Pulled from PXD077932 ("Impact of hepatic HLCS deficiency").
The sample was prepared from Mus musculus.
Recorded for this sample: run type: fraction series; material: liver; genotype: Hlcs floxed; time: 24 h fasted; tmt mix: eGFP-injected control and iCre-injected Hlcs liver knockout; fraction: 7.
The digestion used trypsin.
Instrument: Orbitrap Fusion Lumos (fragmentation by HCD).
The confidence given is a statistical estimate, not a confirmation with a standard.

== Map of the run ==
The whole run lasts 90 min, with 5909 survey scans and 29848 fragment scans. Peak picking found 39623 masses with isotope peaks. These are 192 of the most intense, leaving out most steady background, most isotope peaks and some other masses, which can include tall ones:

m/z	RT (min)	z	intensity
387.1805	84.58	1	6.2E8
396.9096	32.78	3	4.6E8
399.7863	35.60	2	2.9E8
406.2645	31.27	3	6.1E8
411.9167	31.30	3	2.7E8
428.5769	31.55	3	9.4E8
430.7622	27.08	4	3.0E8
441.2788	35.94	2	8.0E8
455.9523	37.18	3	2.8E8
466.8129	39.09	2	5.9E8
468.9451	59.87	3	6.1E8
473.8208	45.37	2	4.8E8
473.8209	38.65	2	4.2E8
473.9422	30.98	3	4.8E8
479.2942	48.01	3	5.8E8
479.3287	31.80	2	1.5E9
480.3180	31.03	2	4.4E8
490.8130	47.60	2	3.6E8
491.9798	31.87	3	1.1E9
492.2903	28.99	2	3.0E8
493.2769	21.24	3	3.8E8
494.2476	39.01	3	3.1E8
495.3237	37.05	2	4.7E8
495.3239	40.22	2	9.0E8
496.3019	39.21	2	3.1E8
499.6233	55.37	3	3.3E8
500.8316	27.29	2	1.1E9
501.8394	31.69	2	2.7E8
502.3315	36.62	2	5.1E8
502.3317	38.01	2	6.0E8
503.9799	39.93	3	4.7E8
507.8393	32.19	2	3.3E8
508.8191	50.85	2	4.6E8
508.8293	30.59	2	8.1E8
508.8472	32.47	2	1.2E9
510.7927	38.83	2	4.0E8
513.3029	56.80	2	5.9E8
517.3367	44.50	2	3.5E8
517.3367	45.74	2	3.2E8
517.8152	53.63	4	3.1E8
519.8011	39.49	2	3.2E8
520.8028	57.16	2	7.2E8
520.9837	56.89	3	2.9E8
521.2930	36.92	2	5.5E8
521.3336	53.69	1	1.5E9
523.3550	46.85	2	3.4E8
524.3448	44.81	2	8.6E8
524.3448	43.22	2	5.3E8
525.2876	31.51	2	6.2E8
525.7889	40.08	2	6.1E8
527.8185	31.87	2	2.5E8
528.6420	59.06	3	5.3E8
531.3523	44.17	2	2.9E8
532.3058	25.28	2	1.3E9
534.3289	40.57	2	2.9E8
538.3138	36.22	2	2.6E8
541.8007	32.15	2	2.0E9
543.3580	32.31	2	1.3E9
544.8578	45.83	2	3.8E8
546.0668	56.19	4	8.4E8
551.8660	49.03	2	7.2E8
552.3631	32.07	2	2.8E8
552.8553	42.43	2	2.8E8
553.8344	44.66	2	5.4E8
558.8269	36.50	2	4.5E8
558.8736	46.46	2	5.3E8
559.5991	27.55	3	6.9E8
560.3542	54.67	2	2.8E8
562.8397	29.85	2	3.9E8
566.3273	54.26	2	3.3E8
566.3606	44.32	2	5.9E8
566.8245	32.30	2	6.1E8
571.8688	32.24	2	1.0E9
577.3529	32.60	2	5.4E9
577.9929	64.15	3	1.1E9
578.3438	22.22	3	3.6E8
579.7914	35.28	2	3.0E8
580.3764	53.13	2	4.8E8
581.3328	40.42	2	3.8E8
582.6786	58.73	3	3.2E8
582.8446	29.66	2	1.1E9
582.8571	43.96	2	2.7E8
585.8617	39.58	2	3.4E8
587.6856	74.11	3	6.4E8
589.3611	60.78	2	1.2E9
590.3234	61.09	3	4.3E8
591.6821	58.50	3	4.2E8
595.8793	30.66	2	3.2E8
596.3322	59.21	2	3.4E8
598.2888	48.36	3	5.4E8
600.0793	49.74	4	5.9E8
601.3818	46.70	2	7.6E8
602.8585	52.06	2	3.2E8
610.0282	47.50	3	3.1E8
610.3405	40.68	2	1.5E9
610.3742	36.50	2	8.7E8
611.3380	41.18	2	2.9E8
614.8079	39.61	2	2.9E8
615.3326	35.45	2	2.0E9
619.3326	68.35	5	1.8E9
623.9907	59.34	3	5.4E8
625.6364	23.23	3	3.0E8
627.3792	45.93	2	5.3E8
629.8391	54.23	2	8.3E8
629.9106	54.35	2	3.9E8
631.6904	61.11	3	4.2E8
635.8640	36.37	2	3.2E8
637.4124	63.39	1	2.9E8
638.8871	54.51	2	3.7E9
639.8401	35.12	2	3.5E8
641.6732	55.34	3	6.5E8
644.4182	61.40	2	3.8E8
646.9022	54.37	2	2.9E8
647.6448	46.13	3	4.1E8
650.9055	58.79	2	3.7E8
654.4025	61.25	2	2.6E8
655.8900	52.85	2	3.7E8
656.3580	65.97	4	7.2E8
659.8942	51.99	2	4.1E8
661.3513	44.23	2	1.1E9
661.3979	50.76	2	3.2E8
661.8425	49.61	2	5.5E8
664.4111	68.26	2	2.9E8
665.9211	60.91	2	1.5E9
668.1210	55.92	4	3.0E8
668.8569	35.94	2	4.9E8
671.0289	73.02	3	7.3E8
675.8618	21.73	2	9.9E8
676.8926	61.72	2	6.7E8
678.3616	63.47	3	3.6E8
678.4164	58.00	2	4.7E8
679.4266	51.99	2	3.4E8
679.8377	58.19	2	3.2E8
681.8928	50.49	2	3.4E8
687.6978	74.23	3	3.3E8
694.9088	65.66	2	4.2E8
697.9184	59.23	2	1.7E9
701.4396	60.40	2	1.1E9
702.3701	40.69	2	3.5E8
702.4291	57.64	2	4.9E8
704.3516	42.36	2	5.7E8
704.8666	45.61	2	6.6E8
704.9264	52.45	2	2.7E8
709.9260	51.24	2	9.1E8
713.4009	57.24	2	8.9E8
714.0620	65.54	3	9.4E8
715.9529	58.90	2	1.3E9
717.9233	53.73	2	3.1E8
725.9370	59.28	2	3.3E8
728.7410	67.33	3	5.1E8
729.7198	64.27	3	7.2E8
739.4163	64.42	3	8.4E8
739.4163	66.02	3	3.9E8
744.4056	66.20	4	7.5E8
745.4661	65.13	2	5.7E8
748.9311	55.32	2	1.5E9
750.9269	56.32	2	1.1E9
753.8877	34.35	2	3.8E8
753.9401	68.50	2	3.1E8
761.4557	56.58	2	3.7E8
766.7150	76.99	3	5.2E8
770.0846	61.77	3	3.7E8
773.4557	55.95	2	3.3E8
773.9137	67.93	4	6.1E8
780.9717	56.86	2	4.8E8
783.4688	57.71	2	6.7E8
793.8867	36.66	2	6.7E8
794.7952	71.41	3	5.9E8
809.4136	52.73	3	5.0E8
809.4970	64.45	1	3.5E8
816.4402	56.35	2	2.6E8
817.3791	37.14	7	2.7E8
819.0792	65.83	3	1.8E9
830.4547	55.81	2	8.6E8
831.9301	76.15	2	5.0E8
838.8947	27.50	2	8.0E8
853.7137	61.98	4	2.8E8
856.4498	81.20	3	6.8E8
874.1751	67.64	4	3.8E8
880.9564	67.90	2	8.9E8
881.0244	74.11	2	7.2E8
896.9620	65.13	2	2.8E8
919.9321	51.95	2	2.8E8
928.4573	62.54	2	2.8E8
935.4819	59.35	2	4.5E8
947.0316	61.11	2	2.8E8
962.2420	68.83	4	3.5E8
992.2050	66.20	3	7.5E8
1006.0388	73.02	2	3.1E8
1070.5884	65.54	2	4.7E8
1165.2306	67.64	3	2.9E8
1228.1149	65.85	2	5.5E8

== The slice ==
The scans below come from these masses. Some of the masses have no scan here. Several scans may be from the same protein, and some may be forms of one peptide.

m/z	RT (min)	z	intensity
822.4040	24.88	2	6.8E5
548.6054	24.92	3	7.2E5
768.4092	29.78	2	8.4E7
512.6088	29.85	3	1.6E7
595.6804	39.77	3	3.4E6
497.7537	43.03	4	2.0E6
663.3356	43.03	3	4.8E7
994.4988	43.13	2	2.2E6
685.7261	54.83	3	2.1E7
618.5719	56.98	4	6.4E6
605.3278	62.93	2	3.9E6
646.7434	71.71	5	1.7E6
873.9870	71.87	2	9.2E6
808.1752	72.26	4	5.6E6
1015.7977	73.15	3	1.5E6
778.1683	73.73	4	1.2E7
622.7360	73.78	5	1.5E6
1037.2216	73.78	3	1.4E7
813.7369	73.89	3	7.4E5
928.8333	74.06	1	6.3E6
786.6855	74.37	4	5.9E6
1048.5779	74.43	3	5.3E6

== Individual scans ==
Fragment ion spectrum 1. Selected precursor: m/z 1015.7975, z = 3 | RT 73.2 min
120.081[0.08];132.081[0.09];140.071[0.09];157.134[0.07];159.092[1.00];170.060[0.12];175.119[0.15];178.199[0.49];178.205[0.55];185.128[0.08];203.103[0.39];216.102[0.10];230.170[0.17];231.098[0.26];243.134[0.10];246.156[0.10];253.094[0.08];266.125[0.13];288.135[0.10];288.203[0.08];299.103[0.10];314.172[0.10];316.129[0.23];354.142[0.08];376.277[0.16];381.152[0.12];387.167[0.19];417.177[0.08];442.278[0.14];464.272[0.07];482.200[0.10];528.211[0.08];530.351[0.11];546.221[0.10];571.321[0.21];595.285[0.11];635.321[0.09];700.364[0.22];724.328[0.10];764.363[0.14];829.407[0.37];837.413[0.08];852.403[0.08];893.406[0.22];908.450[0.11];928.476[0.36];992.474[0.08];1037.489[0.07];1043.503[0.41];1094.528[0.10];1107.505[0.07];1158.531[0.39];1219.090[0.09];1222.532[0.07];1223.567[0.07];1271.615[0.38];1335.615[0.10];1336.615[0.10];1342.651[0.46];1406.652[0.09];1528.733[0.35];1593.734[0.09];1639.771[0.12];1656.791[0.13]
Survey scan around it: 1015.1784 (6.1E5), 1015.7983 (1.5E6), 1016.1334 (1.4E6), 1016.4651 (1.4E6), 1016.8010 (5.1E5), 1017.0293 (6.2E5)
Sequence: TEWEALELTDHQWALDDVEEELM[Oxidation]AR
Estimated probability: 0.99
Source protein: ER membrane protein complex subunit 3 (Emc3, Q99KI3)
Labelled peaks: 175.12: y1; 246.16: y2; 635.32: y5; 764.36: y6; 893.41: y7; 992.47: y8; 1107.51: y9; 1222.53: y10; 1335.62: y11; 1406.65: y12; 1158.53: y19++; 231.10: b2; 417.18: b3; 546.22: b4; 442.28: y4-CH4SO; 571.32: y5-CH4SO; 700.36: y6-CH4SO; 829.41: y7-CH4SO; 928.48: y8-CH4SO; 1043.50: y9-CH4SO; 1271.62: y11-CH4SO; 1342.65: y12-CH4SO; 1528.73: y13-CH4SO; 1656.79: y14-CH4SO; 528.21: b4-H2O; 203.10: a2; 314.17: internal EAL; 354.14: internal TDH; 381.15: internal DHQ; 387.17: internal WEA; 482.20: internal TDHQ; 159.09: W immonium; 1336.62: y11 M+1

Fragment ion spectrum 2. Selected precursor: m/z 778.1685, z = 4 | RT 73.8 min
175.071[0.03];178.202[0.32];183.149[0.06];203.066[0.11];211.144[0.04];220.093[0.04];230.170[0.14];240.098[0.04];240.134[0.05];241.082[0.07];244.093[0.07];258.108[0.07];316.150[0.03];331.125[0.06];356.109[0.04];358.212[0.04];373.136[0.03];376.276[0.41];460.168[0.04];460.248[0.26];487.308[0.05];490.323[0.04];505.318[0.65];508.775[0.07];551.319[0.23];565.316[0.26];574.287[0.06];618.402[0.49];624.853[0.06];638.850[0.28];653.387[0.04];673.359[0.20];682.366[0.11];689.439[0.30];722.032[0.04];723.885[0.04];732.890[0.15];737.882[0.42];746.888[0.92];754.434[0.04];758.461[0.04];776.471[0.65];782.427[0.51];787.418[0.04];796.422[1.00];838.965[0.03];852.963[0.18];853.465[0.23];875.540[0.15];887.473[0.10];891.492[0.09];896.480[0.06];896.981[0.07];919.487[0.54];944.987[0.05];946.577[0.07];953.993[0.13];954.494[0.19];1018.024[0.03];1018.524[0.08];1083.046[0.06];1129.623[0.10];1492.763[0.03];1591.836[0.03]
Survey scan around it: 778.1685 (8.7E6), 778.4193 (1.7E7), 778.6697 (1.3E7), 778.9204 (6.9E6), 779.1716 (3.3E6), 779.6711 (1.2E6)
Sequence: [TMT6plex]-LFYEHPIFSEVISDQEAVSALEK[TMT6plex]
Estimated probability: 0.99
Source protein: L-serine dehydratase/L-threonine deaminase (Sds, Q8VBT2)
Labelled peaks: 376.28: y1; 505.32: y2; 618.40: y3; 689.44: y4; 776.47: y5; 875.54: y6; 946.58: y7; 490.32: b2; 653.39: b3; 782.43: b4; 919.49: b5; 460.25: b5++; 508.78: b6++; 1129.62: b7; 565.32: b7++; 638.85: b8++; 682.37: b9++; 1492.76: b10; 746.89: b10++; 1591.84: b11; 796.42: b11++; 852.96: b12++; 896.48: b13++; 953.99: b14++; 1018.02: b15++; 487.31: y2-H2O; 758.46: y5-H2O; 673.36: b9-H2O++; 737.88: b10-H2O++; 787.42: b11-H2O++; 887.47: b13-H2O++; 944.99: b14-H2O++; 754.43: a4; 891.49: a5; 175.07: internal SD-CO; 183.15: internal PI-CO; 203.07: internal SD; 211.14: internal PI; 240.10: internal QE-H2O; 244.09: internal DQ; 258.11: internal QE; 316.15: internal SEV; 331.13: internal SDQ; 358.21: internal PIF; 373.14: internal DQE; 460.17: internal SDQE; 574.29: internal PIFSE; 230.17: intact tag; 853.47: b12++ M+1; 896.98: b13++ M+1; 954.49: b14++ M+1

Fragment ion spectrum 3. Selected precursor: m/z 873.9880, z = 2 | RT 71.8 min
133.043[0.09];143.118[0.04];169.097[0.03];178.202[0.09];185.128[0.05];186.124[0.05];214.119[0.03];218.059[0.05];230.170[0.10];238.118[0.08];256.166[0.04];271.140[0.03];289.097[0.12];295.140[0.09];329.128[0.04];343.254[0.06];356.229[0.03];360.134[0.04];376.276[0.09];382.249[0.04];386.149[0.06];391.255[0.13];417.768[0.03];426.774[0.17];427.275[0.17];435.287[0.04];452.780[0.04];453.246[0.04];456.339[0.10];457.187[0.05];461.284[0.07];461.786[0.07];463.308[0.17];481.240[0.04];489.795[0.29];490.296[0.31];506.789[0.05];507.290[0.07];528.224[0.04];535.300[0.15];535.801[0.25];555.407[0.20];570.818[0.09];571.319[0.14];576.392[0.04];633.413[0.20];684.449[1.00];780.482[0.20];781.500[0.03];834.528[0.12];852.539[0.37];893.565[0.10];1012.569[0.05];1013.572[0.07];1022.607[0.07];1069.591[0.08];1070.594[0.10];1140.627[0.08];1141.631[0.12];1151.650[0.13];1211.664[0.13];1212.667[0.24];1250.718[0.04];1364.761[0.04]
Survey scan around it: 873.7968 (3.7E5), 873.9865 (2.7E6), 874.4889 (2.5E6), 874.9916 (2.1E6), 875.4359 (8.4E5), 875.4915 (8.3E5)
Sequence: [TMT6plex]-ILVEPAC[Carbamidomethyl]GAALAAVY
Estimated probability: 0.99
Source protein: L-serine dehydratase/L-threonine deaminase (Sds, Q8VBT2)
Labelled peaks: 343.25: b1; 456.34: b2; 555.41: b3; 684.45: b4; 781.50: b5; 852.54: b6; 1012.57: b7; 1069.59: b8; 1140.63: b9; 1211.66: b10; 834.53: b6-H2O; 256.17: internal AAL; 289.10: internal AC[Carbamidomethyl]G; 329.13: internal PAC[Carbamidomethyl]; 360.13: internal AC[Carbamidomethyl]GA; 386.15: internal PAC[Carbamidomethyl]G; 457.19: internal PAC[Carbamidomethyl]GA; 528.22: internal PAC[Carbamidomethyl]GAA; 133.04: C(cam) immonium; 230.17: intact tag; 1070.59: b8 M+1

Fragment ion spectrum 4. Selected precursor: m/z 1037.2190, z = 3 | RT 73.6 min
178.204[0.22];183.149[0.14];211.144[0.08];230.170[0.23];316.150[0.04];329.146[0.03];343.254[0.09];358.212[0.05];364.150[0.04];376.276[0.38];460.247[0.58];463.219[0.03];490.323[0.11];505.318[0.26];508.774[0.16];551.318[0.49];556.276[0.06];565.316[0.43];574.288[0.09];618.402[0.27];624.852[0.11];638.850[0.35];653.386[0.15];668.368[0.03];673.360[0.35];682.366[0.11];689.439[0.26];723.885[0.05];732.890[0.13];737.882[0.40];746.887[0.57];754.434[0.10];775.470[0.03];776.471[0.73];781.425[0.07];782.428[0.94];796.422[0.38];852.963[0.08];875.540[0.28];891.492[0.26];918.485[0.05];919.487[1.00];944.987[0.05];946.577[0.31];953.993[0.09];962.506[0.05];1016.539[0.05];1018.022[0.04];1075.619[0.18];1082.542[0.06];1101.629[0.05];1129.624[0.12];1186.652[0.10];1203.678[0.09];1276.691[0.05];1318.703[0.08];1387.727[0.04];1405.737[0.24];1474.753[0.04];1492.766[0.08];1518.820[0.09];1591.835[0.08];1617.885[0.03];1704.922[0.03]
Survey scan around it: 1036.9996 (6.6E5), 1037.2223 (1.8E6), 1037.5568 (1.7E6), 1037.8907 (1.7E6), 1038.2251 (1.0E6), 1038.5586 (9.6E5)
Same neutral mass as scan 2, in a different charge state and at about the same time. Shared peaks include that scan's b15++, y1, y2, y3, y4, y5, y6 and y7.
Sequence: [TMT6plex]-LFYEHPIFSEVISDQEAVSALEK[TMT6plex]
Estimated probability: 0.99
Source protein: L-serine dehydratase/L-threonine deaminase (Sds, Q8VBT2)
Labelled peaks: 376.28: y1; 505.32: y2; 618.40: y3; 689.44: y4; 776.47: y5; 875.54: y6; 946.58: y7; 1075.62: y8; 1203.68: y9; 1318.70: y10; 1405.74: y11; 1518.82: y12; 1617.89: y13; 343.25: b1; 490.32: b2; 653.39: b3; 782.43: b4; 919.49: b5; 460.25: b5++; 1016.54: b6; 508.77: b6++; 1129.62: b7; 565.32: b7++; 1276.69: b8; 638.85: b8++; 682.37: b9++; 1492.77: b10; 746.89: b10++; 1591.84: b11; 796.42: b11++; 1704.92: b12; 852.96: b12++; 953.99: b14++; 1018.02: b15++; 1082.54: b16++; 1186.65: y9-NH3; 1387.73: y11-H2O; 673.36: b9-H2O++; 1474.75: b10-H2O; 737.88: b10-H2O++; 944.99: b14-H2O++; 754.43: a4; 891.49: a5; 1101.63: a7; 183.15: internal PI-CO; 211.14: internal PI; 316.15: internal SEV; 329.15: internal QEA; 358.21: internal PIF; 364.15: internal FSE; 463.22: internal FSEV; 574.29: internal PIFSE; 230.17: intact tag

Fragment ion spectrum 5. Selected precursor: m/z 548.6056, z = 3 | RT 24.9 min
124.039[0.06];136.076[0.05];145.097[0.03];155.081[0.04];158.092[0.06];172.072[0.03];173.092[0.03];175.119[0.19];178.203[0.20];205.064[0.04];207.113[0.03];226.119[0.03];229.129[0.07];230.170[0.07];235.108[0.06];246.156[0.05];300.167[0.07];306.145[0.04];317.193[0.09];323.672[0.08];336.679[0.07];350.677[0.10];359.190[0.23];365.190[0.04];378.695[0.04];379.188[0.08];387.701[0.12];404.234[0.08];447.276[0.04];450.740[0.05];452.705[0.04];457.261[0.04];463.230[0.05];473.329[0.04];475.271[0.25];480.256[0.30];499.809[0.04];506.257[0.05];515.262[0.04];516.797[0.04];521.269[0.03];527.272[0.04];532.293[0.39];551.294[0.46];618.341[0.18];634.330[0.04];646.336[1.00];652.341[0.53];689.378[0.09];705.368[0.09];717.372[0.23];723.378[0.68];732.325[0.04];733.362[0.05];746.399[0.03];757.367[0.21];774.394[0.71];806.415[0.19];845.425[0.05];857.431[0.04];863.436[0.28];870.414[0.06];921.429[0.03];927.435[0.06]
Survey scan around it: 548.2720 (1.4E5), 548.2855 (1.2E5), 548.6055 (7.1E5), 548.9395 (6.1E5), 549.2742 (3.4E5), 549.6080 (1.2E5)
Sequence: [TMT6plex]-SSAGNAGM[Oxidation]ATAYAAR
Estimated probability: 0.99
Source protein: L-serine dehydratase/L-threonine deaminase (Sds, Q8VBT2)
Labelled peaks: 175.12: y1; 246.16: y2; 317.19: y3; 480.26: y4; 551.29: y5; 652.34: y6; 723.38: y7; 870.41: y8; 927.44: y9; 404.23: b2; 475.27: b3; 532.29: b4; 646.34: b5; 717.37: b6; 774.39: b7; 921.43: b8; 158.09: y1-NH3; 229.13: y2-NH3; 300.17: y3-NH3; 463.23: y4-NH3; 634.33: y6-H2O; 705.37: y7-H2O; 806.42: y8-CH4SO; 863.44: y9-CH4SO; 457.26: b3-H2O; 757.37: b7-NH3; 857.43: b8-CH4SO; 447.28: a3; 618.34: a5; 689.38: a6; 746.40: a7; 527.27: precursor-CH4SO+++; 145.10: internal AT-CO; 155.08: internal AT-H2O; 172.07: internal GN; 173.09: internal AT; 205.06: internal GM[Oxidation]; 207.11: internal AY-CO; 235.11: internal AY; 306.15: internal AYA; 136.08: Y immonium; 230.17: intact tag

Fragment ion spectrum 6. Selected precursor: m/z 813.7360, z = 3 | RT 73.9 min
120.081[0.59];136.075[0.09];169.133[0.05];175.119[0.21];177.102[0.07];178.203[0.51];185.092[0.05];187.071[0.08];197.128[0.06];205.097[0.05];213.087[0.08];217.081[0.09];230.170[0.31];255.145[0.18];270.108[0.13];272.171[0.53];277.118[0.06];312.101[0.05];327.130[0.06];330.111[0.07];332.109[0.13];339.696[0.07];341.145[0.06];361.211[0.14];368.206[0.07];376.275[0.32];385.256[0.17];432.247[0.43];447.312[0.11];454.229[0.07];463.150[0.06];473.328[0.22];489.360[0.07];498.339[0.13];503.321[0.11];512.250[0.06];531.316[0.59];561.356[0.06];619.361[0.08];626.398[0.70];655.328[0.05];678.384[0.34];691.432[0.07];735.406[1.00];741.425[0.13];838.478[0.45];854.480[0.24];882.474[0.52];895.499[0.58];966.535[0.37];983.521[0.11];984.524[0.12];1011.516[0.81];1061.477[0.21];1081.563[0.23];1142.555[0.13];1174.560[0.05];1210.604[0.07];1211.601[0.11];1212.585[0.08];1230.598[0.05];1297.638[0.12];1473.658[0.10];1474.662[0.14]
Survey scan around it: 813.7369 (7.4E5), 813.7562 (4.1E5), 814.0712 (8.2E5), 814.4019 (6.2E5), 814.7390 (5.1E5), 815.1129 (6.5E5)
Sequence: [TMT6plex]-MAVFGFEMSEDAGPDGALLPR
Estimated probability: 0.99
Source protein: Major vault protein (Mvp, Q9EQK5)
Labelled peaks: 175.12: y1; 272.17: y2; 385.26: y3; 498.34: y4; 626.40: y6; 741.43: y7; 838.48: y8; 895.50: y9; 966.54: y10; 1081.56: y11; 1210.60: y12; 1297.64: y13; 361.21: b1; 432.25: b2; 531.32: b3; 678.38: b4; 735.41: b5; 882.47: b6; 1011.52: b7; 1142.56: b8; 1473.66: b11; 255.15: y2-NH3; 503.32: a3; 854.48: a6; 983.52: a7; 177.10: internal FG-CO; 185.09: internal PD-CO; 187.07: internal DA; 205.10: internal FG; 213.09: internal PD; 217.08: internal SE; 270.11: internal GPD; 277.12: internal FE; 327.13: internal GPDG; 332.11: internal SED; 341.15: internal DAGP; 454.23: internal PDGAL; 463.15: internal MSED; 120.08: F immonium; 230.17: intact tag; 984.52: a7 M+1; 1474.66: b11 M+1

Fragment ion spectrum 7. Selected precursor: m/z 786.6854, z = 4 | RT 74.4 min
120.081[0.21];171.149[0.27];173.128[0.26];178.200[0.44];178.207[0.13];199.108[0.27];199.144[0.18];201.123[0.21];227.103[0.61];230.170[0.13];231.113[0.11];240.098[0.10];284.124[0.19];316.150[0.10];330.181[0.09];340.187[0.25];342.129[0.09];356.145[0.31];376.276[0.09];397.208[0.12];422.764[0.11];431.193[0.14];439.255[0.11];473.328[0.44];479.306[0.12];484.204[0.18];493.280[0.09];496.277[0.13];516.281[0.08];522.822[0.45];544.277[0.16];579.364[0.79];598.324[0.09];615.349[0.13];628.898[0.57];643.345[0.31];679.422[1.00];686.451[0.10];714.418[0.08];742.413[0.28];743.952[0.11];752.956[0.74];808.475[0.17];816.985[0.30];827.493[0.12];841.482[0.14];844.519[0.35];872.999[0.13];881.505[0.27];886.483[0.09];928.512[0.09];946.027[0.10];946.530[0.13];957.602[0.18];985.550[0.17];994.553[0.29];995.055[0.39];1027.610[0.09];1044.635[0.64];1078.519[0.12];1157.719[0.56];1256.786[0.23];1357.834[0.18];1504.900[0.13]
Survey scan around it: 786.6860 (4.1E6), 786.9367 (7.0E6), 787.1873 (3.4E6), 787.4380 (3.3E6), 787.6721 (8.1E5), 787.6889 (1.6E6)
Sequence: VVFGPELVSLDPEEQFTVLSLSAGRPK[TMT6plex]
Estimated probability: 0.99
Source protein: Major vault protein (Mvp, Q9EQK5)
Labelled peaks: 376.28: y1; 473.33: y2; 686.45: y4; 844.52: y6; 422.76: y6++; 957.60: y7; 479.31: y7++; 1044.64: y8; 522.82: y8++; 1157.72: y9; 579.36: y9++; 1256.79: y10; 628.90: y10++; 1357.83: y11; 679.42: y11++; 1504.90: y12; 752.96: y12++; 816.99: y13++; 881.51: y14++; 946.03: y15++; 994.55: y16++; 199.14: b2; 742.41: b7; 841.48: b8; 928.51: b9; 827.49: y6-NH3; 1027.61: y8-NH3; 743.95: y12-H2O++; 808.48: y13-NH3++; 873.00: y14-NH3++; 985.55: y16-H2O++; 171.15: a2; 714.42: a7; 173.13: internal SL-CO; 199.11: internal PE-CO; 201.12: internal SL; 227.10: internal PE; 284.12: internal GPE; 316.15: internal SLD; 340.19: internal PEL; 342.13: internal DPE; 356.15: internal PEE; 397.21: internal GPEL; 431.19: internal FGPE; 439.26: internal PELV; 484.20: internal PEEQ; 120.08: F immonium; 230.17: intact tag; 946.53: y15++ M+1; 995.06: y16++ M+1

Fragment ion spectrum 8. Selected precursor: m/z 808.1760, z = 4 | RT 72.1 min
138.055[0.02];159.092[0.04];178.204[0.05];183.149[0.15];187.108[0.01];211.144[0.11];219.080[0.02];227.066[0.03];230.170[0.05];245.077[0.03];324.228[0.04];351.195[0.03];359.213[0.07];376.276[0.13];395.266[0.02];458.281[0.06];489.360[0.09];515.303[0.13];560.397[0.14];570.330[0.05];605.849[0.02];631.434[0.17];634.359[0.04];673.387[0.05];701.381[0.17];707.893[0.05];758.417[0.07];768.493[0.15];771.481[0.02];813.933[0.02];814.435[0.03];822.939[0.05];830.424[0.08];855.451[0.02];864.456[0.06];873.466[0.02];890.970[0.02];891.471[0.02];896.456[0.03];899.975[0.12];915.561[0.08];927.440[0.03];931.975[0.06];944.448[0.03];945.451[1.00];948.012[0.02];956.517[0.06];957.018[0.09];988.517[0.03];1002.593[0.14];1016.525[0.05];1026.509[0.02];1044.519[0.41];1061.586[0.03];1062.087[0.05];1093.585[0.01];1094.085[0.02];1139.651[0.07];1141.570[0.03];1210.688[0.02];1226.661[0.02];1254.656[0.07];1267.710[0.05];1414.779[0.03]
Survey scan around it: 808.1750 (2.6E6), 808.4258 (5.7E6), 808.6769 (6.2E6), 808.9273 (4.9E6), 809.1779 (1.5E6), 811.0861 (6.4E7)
Sequence: [TMT6plex]-EVGWEDVPIIAM[Oxidation]ETFGAHSFHAAIK[TMT6plex]
Estimated probability: 0.99
Source protein: L-serine dehydratase/L-threonine deaminase (Sds, Q8VBT2)
Labelled peaks: 376.28: y1; 489.36: y2; 560.40: y3; 631.43: y4; 768.49: y5; 915.56: y6; 1002.59: y7; 1139.65: y8; 570.33: y8++; 1210.69: y9; 605.85: y9++; 1267.71: y10; 634.36: y10++; 1414.78: y11; 707.89: y11++; 758.42: y12++; 822.94: y13++; 896.46: y14++; 931.98: y15++; 988.52: y16++; 1093.59: y18++; 359.21: b1; 458.28: b2; 515.30: b3; 701.38: b4; 830.42: b5; 945.45: b6; 1044.52: b7; 1141.57: b8; 1254.66: b9; 813.93: y13-H2O++; 864.46: y14-CH4SO++; 899.98: y15-CH4SO++; 956.52: y16-CH4SO++; 1061.59: y18-CH4SO++; 927.44: b6-H2O; 1026.51: b7-H2O; 673.39: a4; 1016.53: a7; 1226.66: a9; 183.15: internal PI-CO; 211.14: internal PI; 219.08: internal AM[Oxidation]; 227.07: internal ED-H2O; 245.08: internal ED; 324.23: internal PII; 395.27: internal PIIA; 159.09: W immonium; 230.17: intact tag; 814.44: y13-H2O++ M+1; 957.02: y16-CH4SO++ M+1; 1062.09: y18-CH4SO++ M+1; 1094.09: y18++ M+1

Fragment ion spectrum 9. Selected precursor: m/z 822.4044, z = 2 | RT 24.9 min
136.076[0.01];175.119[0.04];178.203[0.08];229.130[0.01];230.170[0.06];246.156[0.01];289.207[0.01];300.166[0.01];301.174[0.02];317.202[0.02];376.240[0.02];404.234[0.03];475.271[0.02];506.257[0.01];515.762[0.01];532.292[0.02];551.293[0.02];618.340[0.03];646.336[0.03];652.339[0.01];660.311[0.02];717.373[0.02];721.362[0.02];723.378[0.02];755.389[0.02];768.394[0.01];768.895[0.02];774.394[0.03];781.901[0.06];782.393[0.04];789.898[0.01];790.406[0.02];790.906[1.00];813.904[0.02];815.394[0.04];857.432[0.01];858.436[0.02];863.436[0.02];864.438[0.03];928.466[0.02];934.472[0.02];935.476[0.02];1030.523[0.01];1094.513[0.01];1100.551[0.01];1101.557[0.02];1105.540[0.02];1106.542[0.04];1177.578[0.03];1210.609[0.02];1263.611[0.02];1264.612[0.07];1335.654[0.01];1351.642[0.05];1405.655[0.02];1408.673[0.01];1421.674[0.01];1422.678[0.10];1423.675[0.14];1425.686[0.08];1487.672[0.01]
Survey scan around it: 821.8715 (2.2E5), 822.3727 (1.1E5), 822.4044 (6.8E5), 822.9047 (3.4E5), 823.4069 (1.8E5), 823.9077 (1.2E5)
Same neutral mass as scan 5, in a different charge state and at about the same time. Recurring here: that scan's b5, b6, b7, y1, y2, y5, y6 and y7.
Sequence: [TMT6plex]-SSAGNAGM[Oxidation]ATAYAAR
Estimated probability: 0.90
Source protein: L-serine dehydratase/L-threonine deaminase (Sds, Q8VBT2)
Labelled peaks: 175.12: y1; 246.16: y2; 551.29: y5; 652.34: y6; 723.38: y7; 317.20: b1; 404.23: b2; 475.27: b3; 532.29: b4; 646.34: b5; 717.37: b6; 774.39: b7; 229.13: y2-NH3; 300.17: y3-NH3; 863.44: y9-CH4SO; 934.47: y10-CH4SO; 1094.51: y11-H2O; 1105.54: y12-CH4SO; 1263.61: y14-CH4SO; 857.43: b8-CH4SO; 928.47: b9-CH4SO; 1100.55: b11-CH4SO; 289.21: a1; 376.24: a2; 618.34: a5; 790.41: precursor-CH4SO++; 136.08: Y immonium; 230.17: intact tag; 858.44: b8-CH4SO M+1; 935.48: y10-CH4SO M+1

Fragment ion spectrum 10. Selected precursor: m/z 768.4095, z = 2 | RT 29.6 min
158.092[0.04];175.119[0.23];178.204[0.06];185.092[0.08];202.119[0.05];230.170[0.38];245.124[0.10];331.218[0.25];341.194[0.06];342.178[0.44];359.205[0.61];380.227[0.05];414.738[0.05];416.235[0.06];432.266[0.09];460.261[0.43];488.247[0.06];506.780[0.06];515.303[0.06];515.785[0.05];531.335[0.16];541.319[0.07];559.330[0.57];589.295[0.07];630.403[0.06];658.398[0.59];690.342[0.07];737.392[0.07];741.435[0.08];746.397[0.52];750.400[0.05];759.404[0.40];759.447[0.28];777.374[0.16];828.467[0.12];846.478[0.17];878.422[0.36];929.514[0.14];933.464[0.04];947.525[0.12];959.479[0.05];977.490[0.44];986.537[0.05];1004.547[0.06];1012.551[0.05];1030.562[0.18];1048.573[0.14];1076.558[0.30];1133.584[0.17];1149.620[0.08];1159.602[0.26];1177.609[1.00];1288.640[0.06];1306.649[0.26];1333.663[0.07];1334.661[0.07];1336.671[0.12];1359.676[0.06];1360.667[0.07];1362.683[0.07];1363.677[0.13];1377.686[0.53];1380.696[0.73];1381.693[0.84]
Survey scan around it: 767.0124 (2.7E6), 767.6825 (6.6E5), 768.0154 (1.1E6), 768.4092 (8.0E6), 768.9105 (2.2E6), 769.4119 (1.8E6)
Sequence: [TMT6plex]-ETVVTSTTEPSR
Estimated probability: 0.98
Source protein: Glucosidase 2 subunit beta (Prkcsh, O08795)
Labelled peaks: 175.12: y1; 359.21: y3; 488.25: y4; 589.30: y5; 690.34: y6; 777.37: y7; 878.42: y8; 977.49: y9; 1076.56: y10; 460.26: b2; 559.33: b3; 658.40: b4; 759.45: b5; 846.48: b6; 947.53: b7; 1048.57: b8; 1177.61: b9; 158.09: y1-NH3; 245.12: y2-NH3; 341.19: y3-H2O; 342.18: y3-NH3; 959.48: y9-H2O; 541.32: b3-H2O; 741.44: b5-H2O; 828.47: b6-H2O; 929.51: b7-H2O; 1030.56: b8-H2O; 1159.60: b9-H2O; 331.22: a1; 432.27: a2; 531.34: a3; 630.40: a4; 1149.62: a9; 759.40: precursor-H2O++; 185.09: internal PS; 230.17: intact tag

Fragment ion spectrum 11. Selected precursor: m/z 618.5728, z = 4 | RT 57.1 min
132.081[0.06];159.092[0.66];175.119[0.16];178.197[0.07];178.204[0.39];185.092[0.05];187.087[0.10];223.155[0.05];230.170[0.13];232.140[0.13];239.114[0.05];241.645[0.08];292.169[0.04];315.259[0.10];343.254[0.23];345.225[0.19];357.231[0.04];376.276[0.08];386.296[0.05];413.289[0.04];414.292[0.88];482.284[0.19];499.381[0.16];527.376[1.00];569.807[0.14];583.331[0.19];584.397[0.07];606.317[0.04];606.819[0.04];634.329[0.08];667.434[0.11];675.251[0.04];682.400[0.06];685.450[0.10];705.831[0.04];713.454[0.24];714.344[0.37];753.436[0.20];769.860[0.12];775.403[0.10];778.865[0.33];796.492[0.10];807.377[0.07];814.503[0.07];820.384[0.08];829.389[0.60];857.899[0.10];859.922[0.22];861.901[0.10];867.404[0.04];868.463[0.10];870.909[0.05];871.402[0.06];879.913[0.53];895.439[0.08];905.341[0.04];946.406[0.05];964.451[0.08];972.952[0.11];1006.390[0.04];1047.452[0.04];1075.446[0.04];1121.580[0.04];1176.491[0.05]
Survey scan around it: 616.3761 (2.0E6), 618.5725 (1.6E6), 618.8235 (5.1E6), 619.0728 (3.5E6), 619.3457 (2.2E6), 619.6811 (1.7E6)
Sequence: [TMT6plex]-IAIWTTEC[Carbamidomethyl]ENRDAVTHIGR
Estimated probability: 0.99
Source protein: Eukaryotic translation initiation factor 4E (Eif4e, P63073)
Labelled peaks: 175.12: y1; 232.14: y2; 345.23: y3; 482.28: y4; 241.65: y4++; 583.33: y5; 292.17: y5++; 682.40: y6; 753.44: y7; 868.46: y8; 569.81: y10++; 634.33: y11++; 714.34: y12++; 778.87: y13++; 829.39: y14++; 879.91: y15++; 972.95: y16++; 343.25: b1; 414.29: b2; 527.38: b3; 713.45: b4; 814.50: b5; 859.92: b12++; 895.44: b13++; 1121.58: y10-NH3; 705.83: y12-NH3++; 769.86: y13-H2O++; 820.38: y14-H2O++; 870.91: y15-H2O++; 871.40: y15-NH3++; 796.49: b5-H2O; 315.26: a1; 386.30: a2; 499.38: a3; 239.11: internal TH; 159.09: W immonium; 230.17: intact tag

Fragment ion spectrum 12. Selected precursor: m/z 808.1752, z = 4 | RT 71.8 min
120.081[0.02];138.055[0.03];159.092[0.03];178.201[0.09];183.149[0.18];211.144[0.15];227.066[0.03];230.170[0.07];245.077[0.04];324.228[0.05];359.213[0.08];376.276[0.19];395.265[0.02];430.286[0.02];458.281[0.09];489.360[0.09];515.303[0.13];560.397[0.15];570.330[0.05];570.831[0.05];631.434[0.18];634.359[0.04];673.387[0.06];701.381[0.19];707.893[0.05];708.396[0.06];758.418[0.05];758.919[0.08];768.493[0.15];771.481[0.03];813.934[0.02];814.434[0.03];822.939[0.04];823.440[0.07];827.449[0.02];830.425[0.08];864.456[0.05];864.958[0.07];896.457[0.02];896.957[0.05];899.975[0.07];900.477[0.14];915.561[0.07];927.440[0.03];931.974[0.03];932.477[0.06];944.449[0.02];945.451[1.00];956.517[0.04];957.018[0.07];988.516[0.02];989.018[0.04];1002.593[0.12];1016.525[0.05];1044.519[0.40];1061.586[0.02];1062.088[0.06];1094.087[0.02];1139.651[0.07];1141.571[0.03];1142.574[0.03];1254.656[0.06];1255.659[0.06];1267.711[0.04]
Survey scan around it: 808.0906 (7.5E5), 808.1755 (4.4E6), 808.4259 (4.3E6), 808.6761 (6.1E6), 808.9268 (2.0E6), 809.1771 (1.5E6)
The same precursor as scan 8 and at about the same time. Shared peaks include that scan's y10, y10++, y11++, y12++, y13++, y14++, y15++ and y16++.
Sequence: [TMT6plex]-EVGWEDVPIIAM[Oxidation]ETFGAHSFHAAIK[TMT6plex]
Estimated probability: 0.99
Source protein: L-serine dehydratase/L-threonine deaminase (Sds, Q8VBT2)
Labelled peaks: 376.28: y1; 489.36: y2; 560.40: y3; 631.43: y4; 768.49: y5; 915.56: y6; 1002.59: y7; 1139.65: y8; 570.33: y8++; 1267.71: y10; 634.36: y10++; 707.89: y11++; 758.42: y12++; 822.94: y13++; 896.46: y14++; 931.97: y15++; 988.52: y16++; 359.21: b1; 458.28: b2; 515.30: b3; 701.38: b4; 830.43: b5; 945.45: b6; 1044.52: b7; 1141.57: b8; 1254.66: b9; 813.93: y13-H2O++; 864.46: y14-CH4SO++; 899.98: y15-CH4SO++; 956.52: y16-CH4SO++; 927.44: b6-H2O; 430.29: a2; 673.39: a4; 1016.53: a7; 183.15: internal PI-CO; 211.14: internal PI; 227.07: internal ED-H2O; 245.08: internal ED; 324.23: internal PII; 395.27: internal PIIA; 120.08: F immonium; 159.09: W immonium; 230.17: intact tag; 570.83: y8++ M+1; 708.40: y11++ M+1; 758.92: y12++ M+1; 814.43: y13-H2O++ M+1; 823.44: y13++ M+1; 864.96: y14-CH4SO++ M+1; 900.48: y15-CH4SO++ M+1; 932.48: y15++ M+1; 957.02: y16-CH4SO++ M+1; 989.02: y16++ M+1; 1142.57: b8 M+1; 1255.66: b9 M+1

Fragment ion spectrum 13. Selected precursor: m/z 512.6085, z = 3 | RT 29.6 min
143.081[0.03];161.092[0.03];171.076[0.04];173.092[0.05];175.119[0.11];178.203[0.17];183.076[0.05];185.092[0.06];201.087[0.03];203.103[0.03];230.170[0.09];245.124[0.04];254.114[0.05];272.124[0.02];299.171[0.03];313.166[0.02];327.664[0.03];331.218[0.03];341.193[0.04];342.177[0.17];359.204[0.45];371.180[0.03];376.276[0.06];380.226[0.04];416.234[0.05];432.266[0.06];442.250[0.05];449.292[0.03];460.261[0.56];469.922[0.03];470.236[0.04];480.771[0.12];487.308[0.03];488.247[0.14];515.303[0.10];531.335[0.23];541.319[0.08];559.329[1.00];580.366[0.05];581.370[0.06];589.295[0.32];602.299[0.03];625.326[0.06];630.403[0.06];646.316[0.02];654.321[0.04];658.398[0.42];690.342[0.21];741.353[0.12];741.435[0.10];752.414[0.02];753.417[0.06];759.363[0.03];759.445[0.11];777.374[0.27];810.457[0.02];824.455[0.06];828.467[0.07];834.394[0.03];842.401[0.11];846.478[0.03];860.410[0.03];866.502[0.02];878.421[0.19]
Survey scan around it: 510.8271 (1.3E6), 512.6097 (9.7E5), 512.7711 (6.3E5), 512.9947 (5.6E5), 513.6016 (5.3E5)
The same neutral mass as scan 10, in a different charge state and at about the same time. The peaks in common include scan 10's b6, y1, y3, y4, y5, y6, y7 and y8.
Sequence: [TMT6plex]-ETVVTSTTEPSR
Estimated probability: 0.99
Source protein: Glucosidase 2 subunit beta (Prkcsh, O08795)
Labelled peaks: 175.12: y1; 359.20: y3; 488.25: y4; 589.30: y5; 690.34: y6; 777.37: y7; 878.42: y8; 460.26: b2; 559.33: b3; 658.40: b4; 759.45: b5; 846.48: b6; 245.12: y2-NH3; 341.19: y3-H2O; 342.18: y3-NH3; 470.24: y4-H2O; 759.36: y7-H2O; 860.41: y8-H2O; 442.25: b2-H2O; 541.32: b3-H2O; 741.44: b5-H2O; 828.47: b6-H2O; 331.22: a1; 432.27: a2; 531.34: a3; 630.40: a4; 185.09: internal PS; 203.10: internal TT; 230.17: intact tag

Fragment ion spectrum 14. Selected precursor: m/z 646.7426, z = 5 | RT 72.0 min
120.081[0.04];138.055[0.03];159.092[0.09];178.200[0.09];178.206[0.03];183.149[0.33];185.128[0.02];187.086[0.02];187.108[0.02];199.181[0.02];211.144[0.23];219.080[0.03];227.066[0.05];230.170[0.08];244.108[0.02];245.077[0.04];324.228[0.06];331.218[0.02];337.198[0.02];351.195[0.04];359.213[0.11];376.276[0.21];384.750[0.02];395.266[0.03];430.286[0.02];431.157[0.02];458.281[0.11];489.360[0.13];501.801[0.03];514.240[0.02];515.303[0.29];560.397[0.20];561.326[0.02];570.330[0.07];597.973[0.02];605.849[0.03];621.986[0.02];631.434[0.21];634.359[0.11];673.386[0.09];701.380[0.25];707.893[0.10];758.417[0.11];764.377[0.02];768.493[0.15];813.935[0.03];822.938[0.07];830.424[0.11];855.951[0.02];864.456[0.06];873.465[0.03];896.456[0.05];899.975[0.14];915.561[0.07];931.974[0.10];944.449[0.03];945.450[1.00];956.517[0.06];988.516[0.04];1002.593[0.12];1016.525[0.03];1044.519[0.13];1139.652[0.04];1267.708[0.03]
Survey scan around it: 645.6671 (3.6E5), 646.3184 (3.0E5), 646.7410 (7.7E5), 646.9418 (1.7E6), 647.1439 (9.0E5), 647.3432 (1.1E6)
Same neutral mass as scan 8, in a different charge state and at about the same time. Recurring here: scan 8's y10, y10++, y11++, y12++, y13++, y14++, y15++ and y16++.
Sequence: [TMT6plex]-EVGWEDVPIIAM[Oxidation]ETFGAHSFHAAIK[TMT6plex]
Estimated probability: 0.99
Source protein: L-serine dehydratase/L-threonine deaminase (Sds, Q8VBT2)
Labelled peaks: 376.28: y1; 489.36: y2; 560.40: y3; 631.43: y4; 768.49: y5; 384.75: y5++; 915.56: y6; 1002.59: y7; 501.80: y7++; 1139.65: y8; 570.33: y8++; 605.85: y9++; 1267.71: y10; 634.36: y10++; 707.89: y11++; 758.42: y12++; 822.94: y13++; 896.46: y14++; 597.97: y14+++; 931.97: y15++; 988.52: y16++; 359.21: b1; 458.28: b2; 515.30: b3; 701.38: b4; 830.42: b5; 945.45: b6; 1044.52: b7; 561.33: y8-H2O++; 813.94: y13-H2O++; 864.46: y14-CH4SO++; 899.98: y15-CH4SO++; 956.52: y16-CH4SO++; 331.22: a1; 430.29: a2; 673.39: a4; 1016.53: a7; 183.15: internal PI-CO; 185.13: internal IA; 211.14: internal PI; 219.08: internal AM[Oxidation]; 227.07: internal ED-H2O; 244.11: internal GW; 245.08: internal ED; 324.23: internal PII; 395.27: internal PIIA; 431.16: internal WED; 120.08: F immonium; 159.09: W immonium; 230.17: intact tag

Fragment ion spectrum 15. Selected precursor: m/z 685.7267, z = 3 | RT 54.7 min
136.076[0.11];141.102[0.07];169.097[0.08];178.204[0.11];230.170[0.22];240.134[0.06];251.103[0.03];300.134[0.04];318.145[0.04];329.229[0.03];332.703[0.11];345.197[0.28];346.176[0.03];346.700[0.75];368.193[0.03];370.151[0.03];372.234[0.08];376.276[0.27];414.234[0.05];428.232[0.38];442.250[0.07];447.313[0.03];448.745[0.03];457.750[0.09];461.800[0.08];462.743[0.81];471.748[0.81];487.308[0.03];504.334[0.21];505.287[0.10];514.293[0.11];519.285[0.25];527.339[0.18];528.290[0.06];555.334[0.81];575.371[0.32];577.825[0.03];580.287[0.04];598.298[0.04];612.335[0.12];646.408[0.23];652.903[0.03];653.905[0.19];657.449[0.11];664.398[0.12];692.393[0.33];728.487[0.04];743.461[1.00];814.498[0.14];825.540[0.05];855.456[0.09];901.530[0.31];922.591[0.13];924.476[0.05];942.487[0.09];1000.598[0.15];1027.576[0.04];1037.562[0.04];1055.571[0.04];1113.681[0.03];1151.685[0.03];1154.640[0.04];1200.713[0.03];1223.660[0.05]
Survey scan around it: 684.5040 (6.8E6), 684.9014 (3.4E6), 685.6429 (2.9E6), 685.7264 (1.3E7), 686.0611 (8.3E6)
Sequence: [TMT6plex]-DPLHYSIVSAPAAQK[TMT6plex]
Estimated probability: 0.99
Source protein: D-glutamate cyclase, mitochondrial (Dglucy, Q8BH86)
Labelled peaks: 376.28: y1; 504.33: y2; 575.37: y3; 646.41: y4; 743.46: y5; 372.23: y5++; 814.50: y6; 901.53: y7; 1000.60: y8; 1113.68: y9; 1200.71: y10; 345.20: b1; 442.25: b2; 555.33: b3; 692.39: b4; 346.70: b4++; 855.46: b5; 428.23: b5++; 942.49: b6; 471.75: b6++; 1055.57: b7; 528.29: b7++; 1154.64: b8; 577.83: b8++; 487.31: y2-NH3; 924.48: b6-H2O; 462.74: b6-H2O++; 1037.56: b7-H2O; 519.29: b7-H2O++; 1223.66: b9-H2O; 612.34: b9-H2O++; 527.34: a3; 664.40: a4; 1027.58: a7; 141.10: internal AP-CO; 169.10: internal AP; 240.13: internal APA; 251.10: internal YS; 368.19: internal PAAQ; 598.30: internal PLHYS; 136.08: Y immonium; 230.17: intact tag

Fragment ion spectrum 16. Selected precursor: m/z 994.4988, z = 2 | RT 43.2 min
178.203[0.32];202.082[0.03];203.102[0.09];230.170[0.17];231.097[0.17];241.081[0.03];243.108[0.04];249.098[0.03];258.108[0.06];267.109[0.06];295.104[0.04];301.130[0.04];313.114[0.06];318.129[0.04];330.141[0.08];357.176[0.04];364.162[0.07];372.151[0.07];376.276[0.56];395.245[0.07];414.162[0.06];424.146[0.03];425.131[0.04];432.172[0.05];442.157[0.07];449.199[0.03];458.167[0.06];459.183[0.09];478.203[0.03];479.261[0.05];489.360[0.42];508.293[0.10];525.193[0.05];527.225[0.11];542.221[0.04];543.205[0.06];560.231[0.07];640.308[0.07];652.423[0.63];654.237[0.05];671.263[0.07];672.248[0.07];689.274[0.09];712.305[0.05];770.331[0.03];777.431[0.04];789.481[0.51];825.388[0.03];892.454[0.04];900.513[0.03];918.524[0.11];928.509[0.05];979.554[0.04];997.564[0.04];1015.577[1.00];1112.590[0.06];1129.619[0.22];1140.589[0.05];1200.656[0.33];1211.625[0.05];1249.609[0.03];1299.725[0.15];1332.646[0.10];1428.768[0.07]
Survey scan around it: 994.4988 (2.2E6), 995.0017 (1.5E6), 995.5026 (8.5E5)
Sequence: TESNQEVANPEHYIK[TMT6plex]
Estimated probability: 0.99
Source protein: Eukaryotic translation initiation factor 4E (Eif4e, P63073)
Labelled peaks: 376.28: y1; 489.36: y2; 652.42: y3; 789.48: y4; 918.52: y5; 1015.58: y6; 1129.62: y7; 1200.66: y8; 1299.73: y9; 1428.77: y10; 231.10: b2; 318.13: b3; 432.17: b4; 560.23: b5; 689.27: b6; 900.51: y5-H2O; 997.56: y6-H2O; 1112.59: y7-NH3; 414.16: b4-H2O; 542.22: b5-H2O; 543.21: b5-NH3; 671.26: b6-H2O; 672.25: b6-NH3; 770.33: b7-H2O; 203.10: a2; 202.08: internal SN; 243.11: internal NQ; 249.10: internal EH-H2O; 258.11: internal QE; 267.11: internal EH; 301.13: internal HY; 330.14: internal SNQ; 357.18: internal QEV; 364.16: internal PEH; 372.15: internal NQE; 459.18: internal ESNQ; 478.20: internal NPEH; 527.23: internal PEHY; 640.31: internal PEHYI; 230.17: intact tag

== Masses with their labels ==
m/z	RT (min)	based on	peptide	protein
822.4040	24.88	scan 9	[TMT6plex]-SSAGNAGM[Oxidation]ATAYAAR	Sds
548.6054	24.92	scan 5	[TMT6plex]-SSAGNAGM[Oxidation]ATAYAAR	Sds
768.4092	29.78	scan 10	[TMT6plex]-ETVVTSTTEPSR	Prkcsh
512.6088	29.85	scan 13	[TMT6plex]-ETVVTSTTEPSR	Prkcsh
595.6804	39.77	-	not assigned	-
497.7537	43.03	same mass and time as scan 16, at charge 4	TESNQEVANPEHYIK[TMT6plex]	Eif4e
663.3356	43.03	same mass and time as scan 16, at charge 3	TESNQEVANPEHYIK[TMT6plex]	Eif4e
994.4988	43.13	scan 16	TESNQEVANPEHYIK[TMT6plex]	Eif4e
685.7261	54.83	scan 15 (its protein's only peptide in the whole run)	[TMT6plex]-DPLHYSIVSAPAAQK[TMT6plex]	Dglucy (rests on one peptide)
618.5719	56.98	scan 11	[TMT6plex]-IAIWTTEC[Carbamidomethyl]ENRDAVTHIGR	Eif4e
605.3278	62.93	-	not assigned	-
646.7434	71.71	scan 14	[TMT6plex]-EVGWEDVPIIAM[Oxidation]ETFGAHSFHAAIK[TMT6plex]	Sds
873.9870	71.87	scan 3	[TMT6plex]-ILVEPAC[Carbamidomethyl]GAALAAVY	Sds
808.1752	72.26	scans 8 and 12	[TMT6plex]-EVGWEDVPIIAM[Oxidation]ETFGAHSFHAAIK[TMT6plex]	Sds
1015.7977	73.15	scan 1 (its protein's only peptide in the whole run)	TEWEALELTDHQWALDDVEEELM[Oxidation]AR	Emc3 (rests on one peptide)
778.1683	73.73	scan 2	[TMT6plex]-LFYEHPIFSEVISDQEAVSALEK[TMT6plex]	Sds
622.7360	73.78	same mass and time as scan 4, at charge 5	[TMT6plex]-LFYEHPIFSEVISDQEAVSALEK[TMT6plex]	Sds
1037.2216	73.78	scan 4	[TMT6plex]-LFYEHPIFSEVISDQEAVSALEK[TMT6plex]	Sds
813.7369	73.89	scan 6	[TMT6plex]-MAVFGFEMSEDAGPDGALLPR	Mvp
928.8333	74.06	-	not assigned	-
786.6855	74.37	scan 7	VVFGPELVSLDPEEQFTVLSLSAGRPK[TMT6plex]	Mvp
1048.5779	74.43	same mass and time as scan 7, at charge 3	VVFGPELVSLDPEEQFTVLSLSAGRPK[TMT6plex]	Mvp

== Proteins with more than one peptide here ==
- Scans 2, 3, 4, 5, 8, 9, 12 and 14: 4 peptides of L-serine dehydratase/L-threonine deaminase (Sds, Q8VBT2). These scans cover residues 63-77, 182-206, 235-257 and 264-278 of its 327 residues.
- Scans 6 and 7: 2 peptides of Major vault protein (Mvp, Q9EQK5). These scans cover residues 480-506 and 601-621 of its 861 residues.
- Scans 11 and 16: 2 peptides of Eukaryotic translation initiation factor 4E (Eif4e, P63073). These scans cover residues 22-36 and 163-181 of its 217 residues.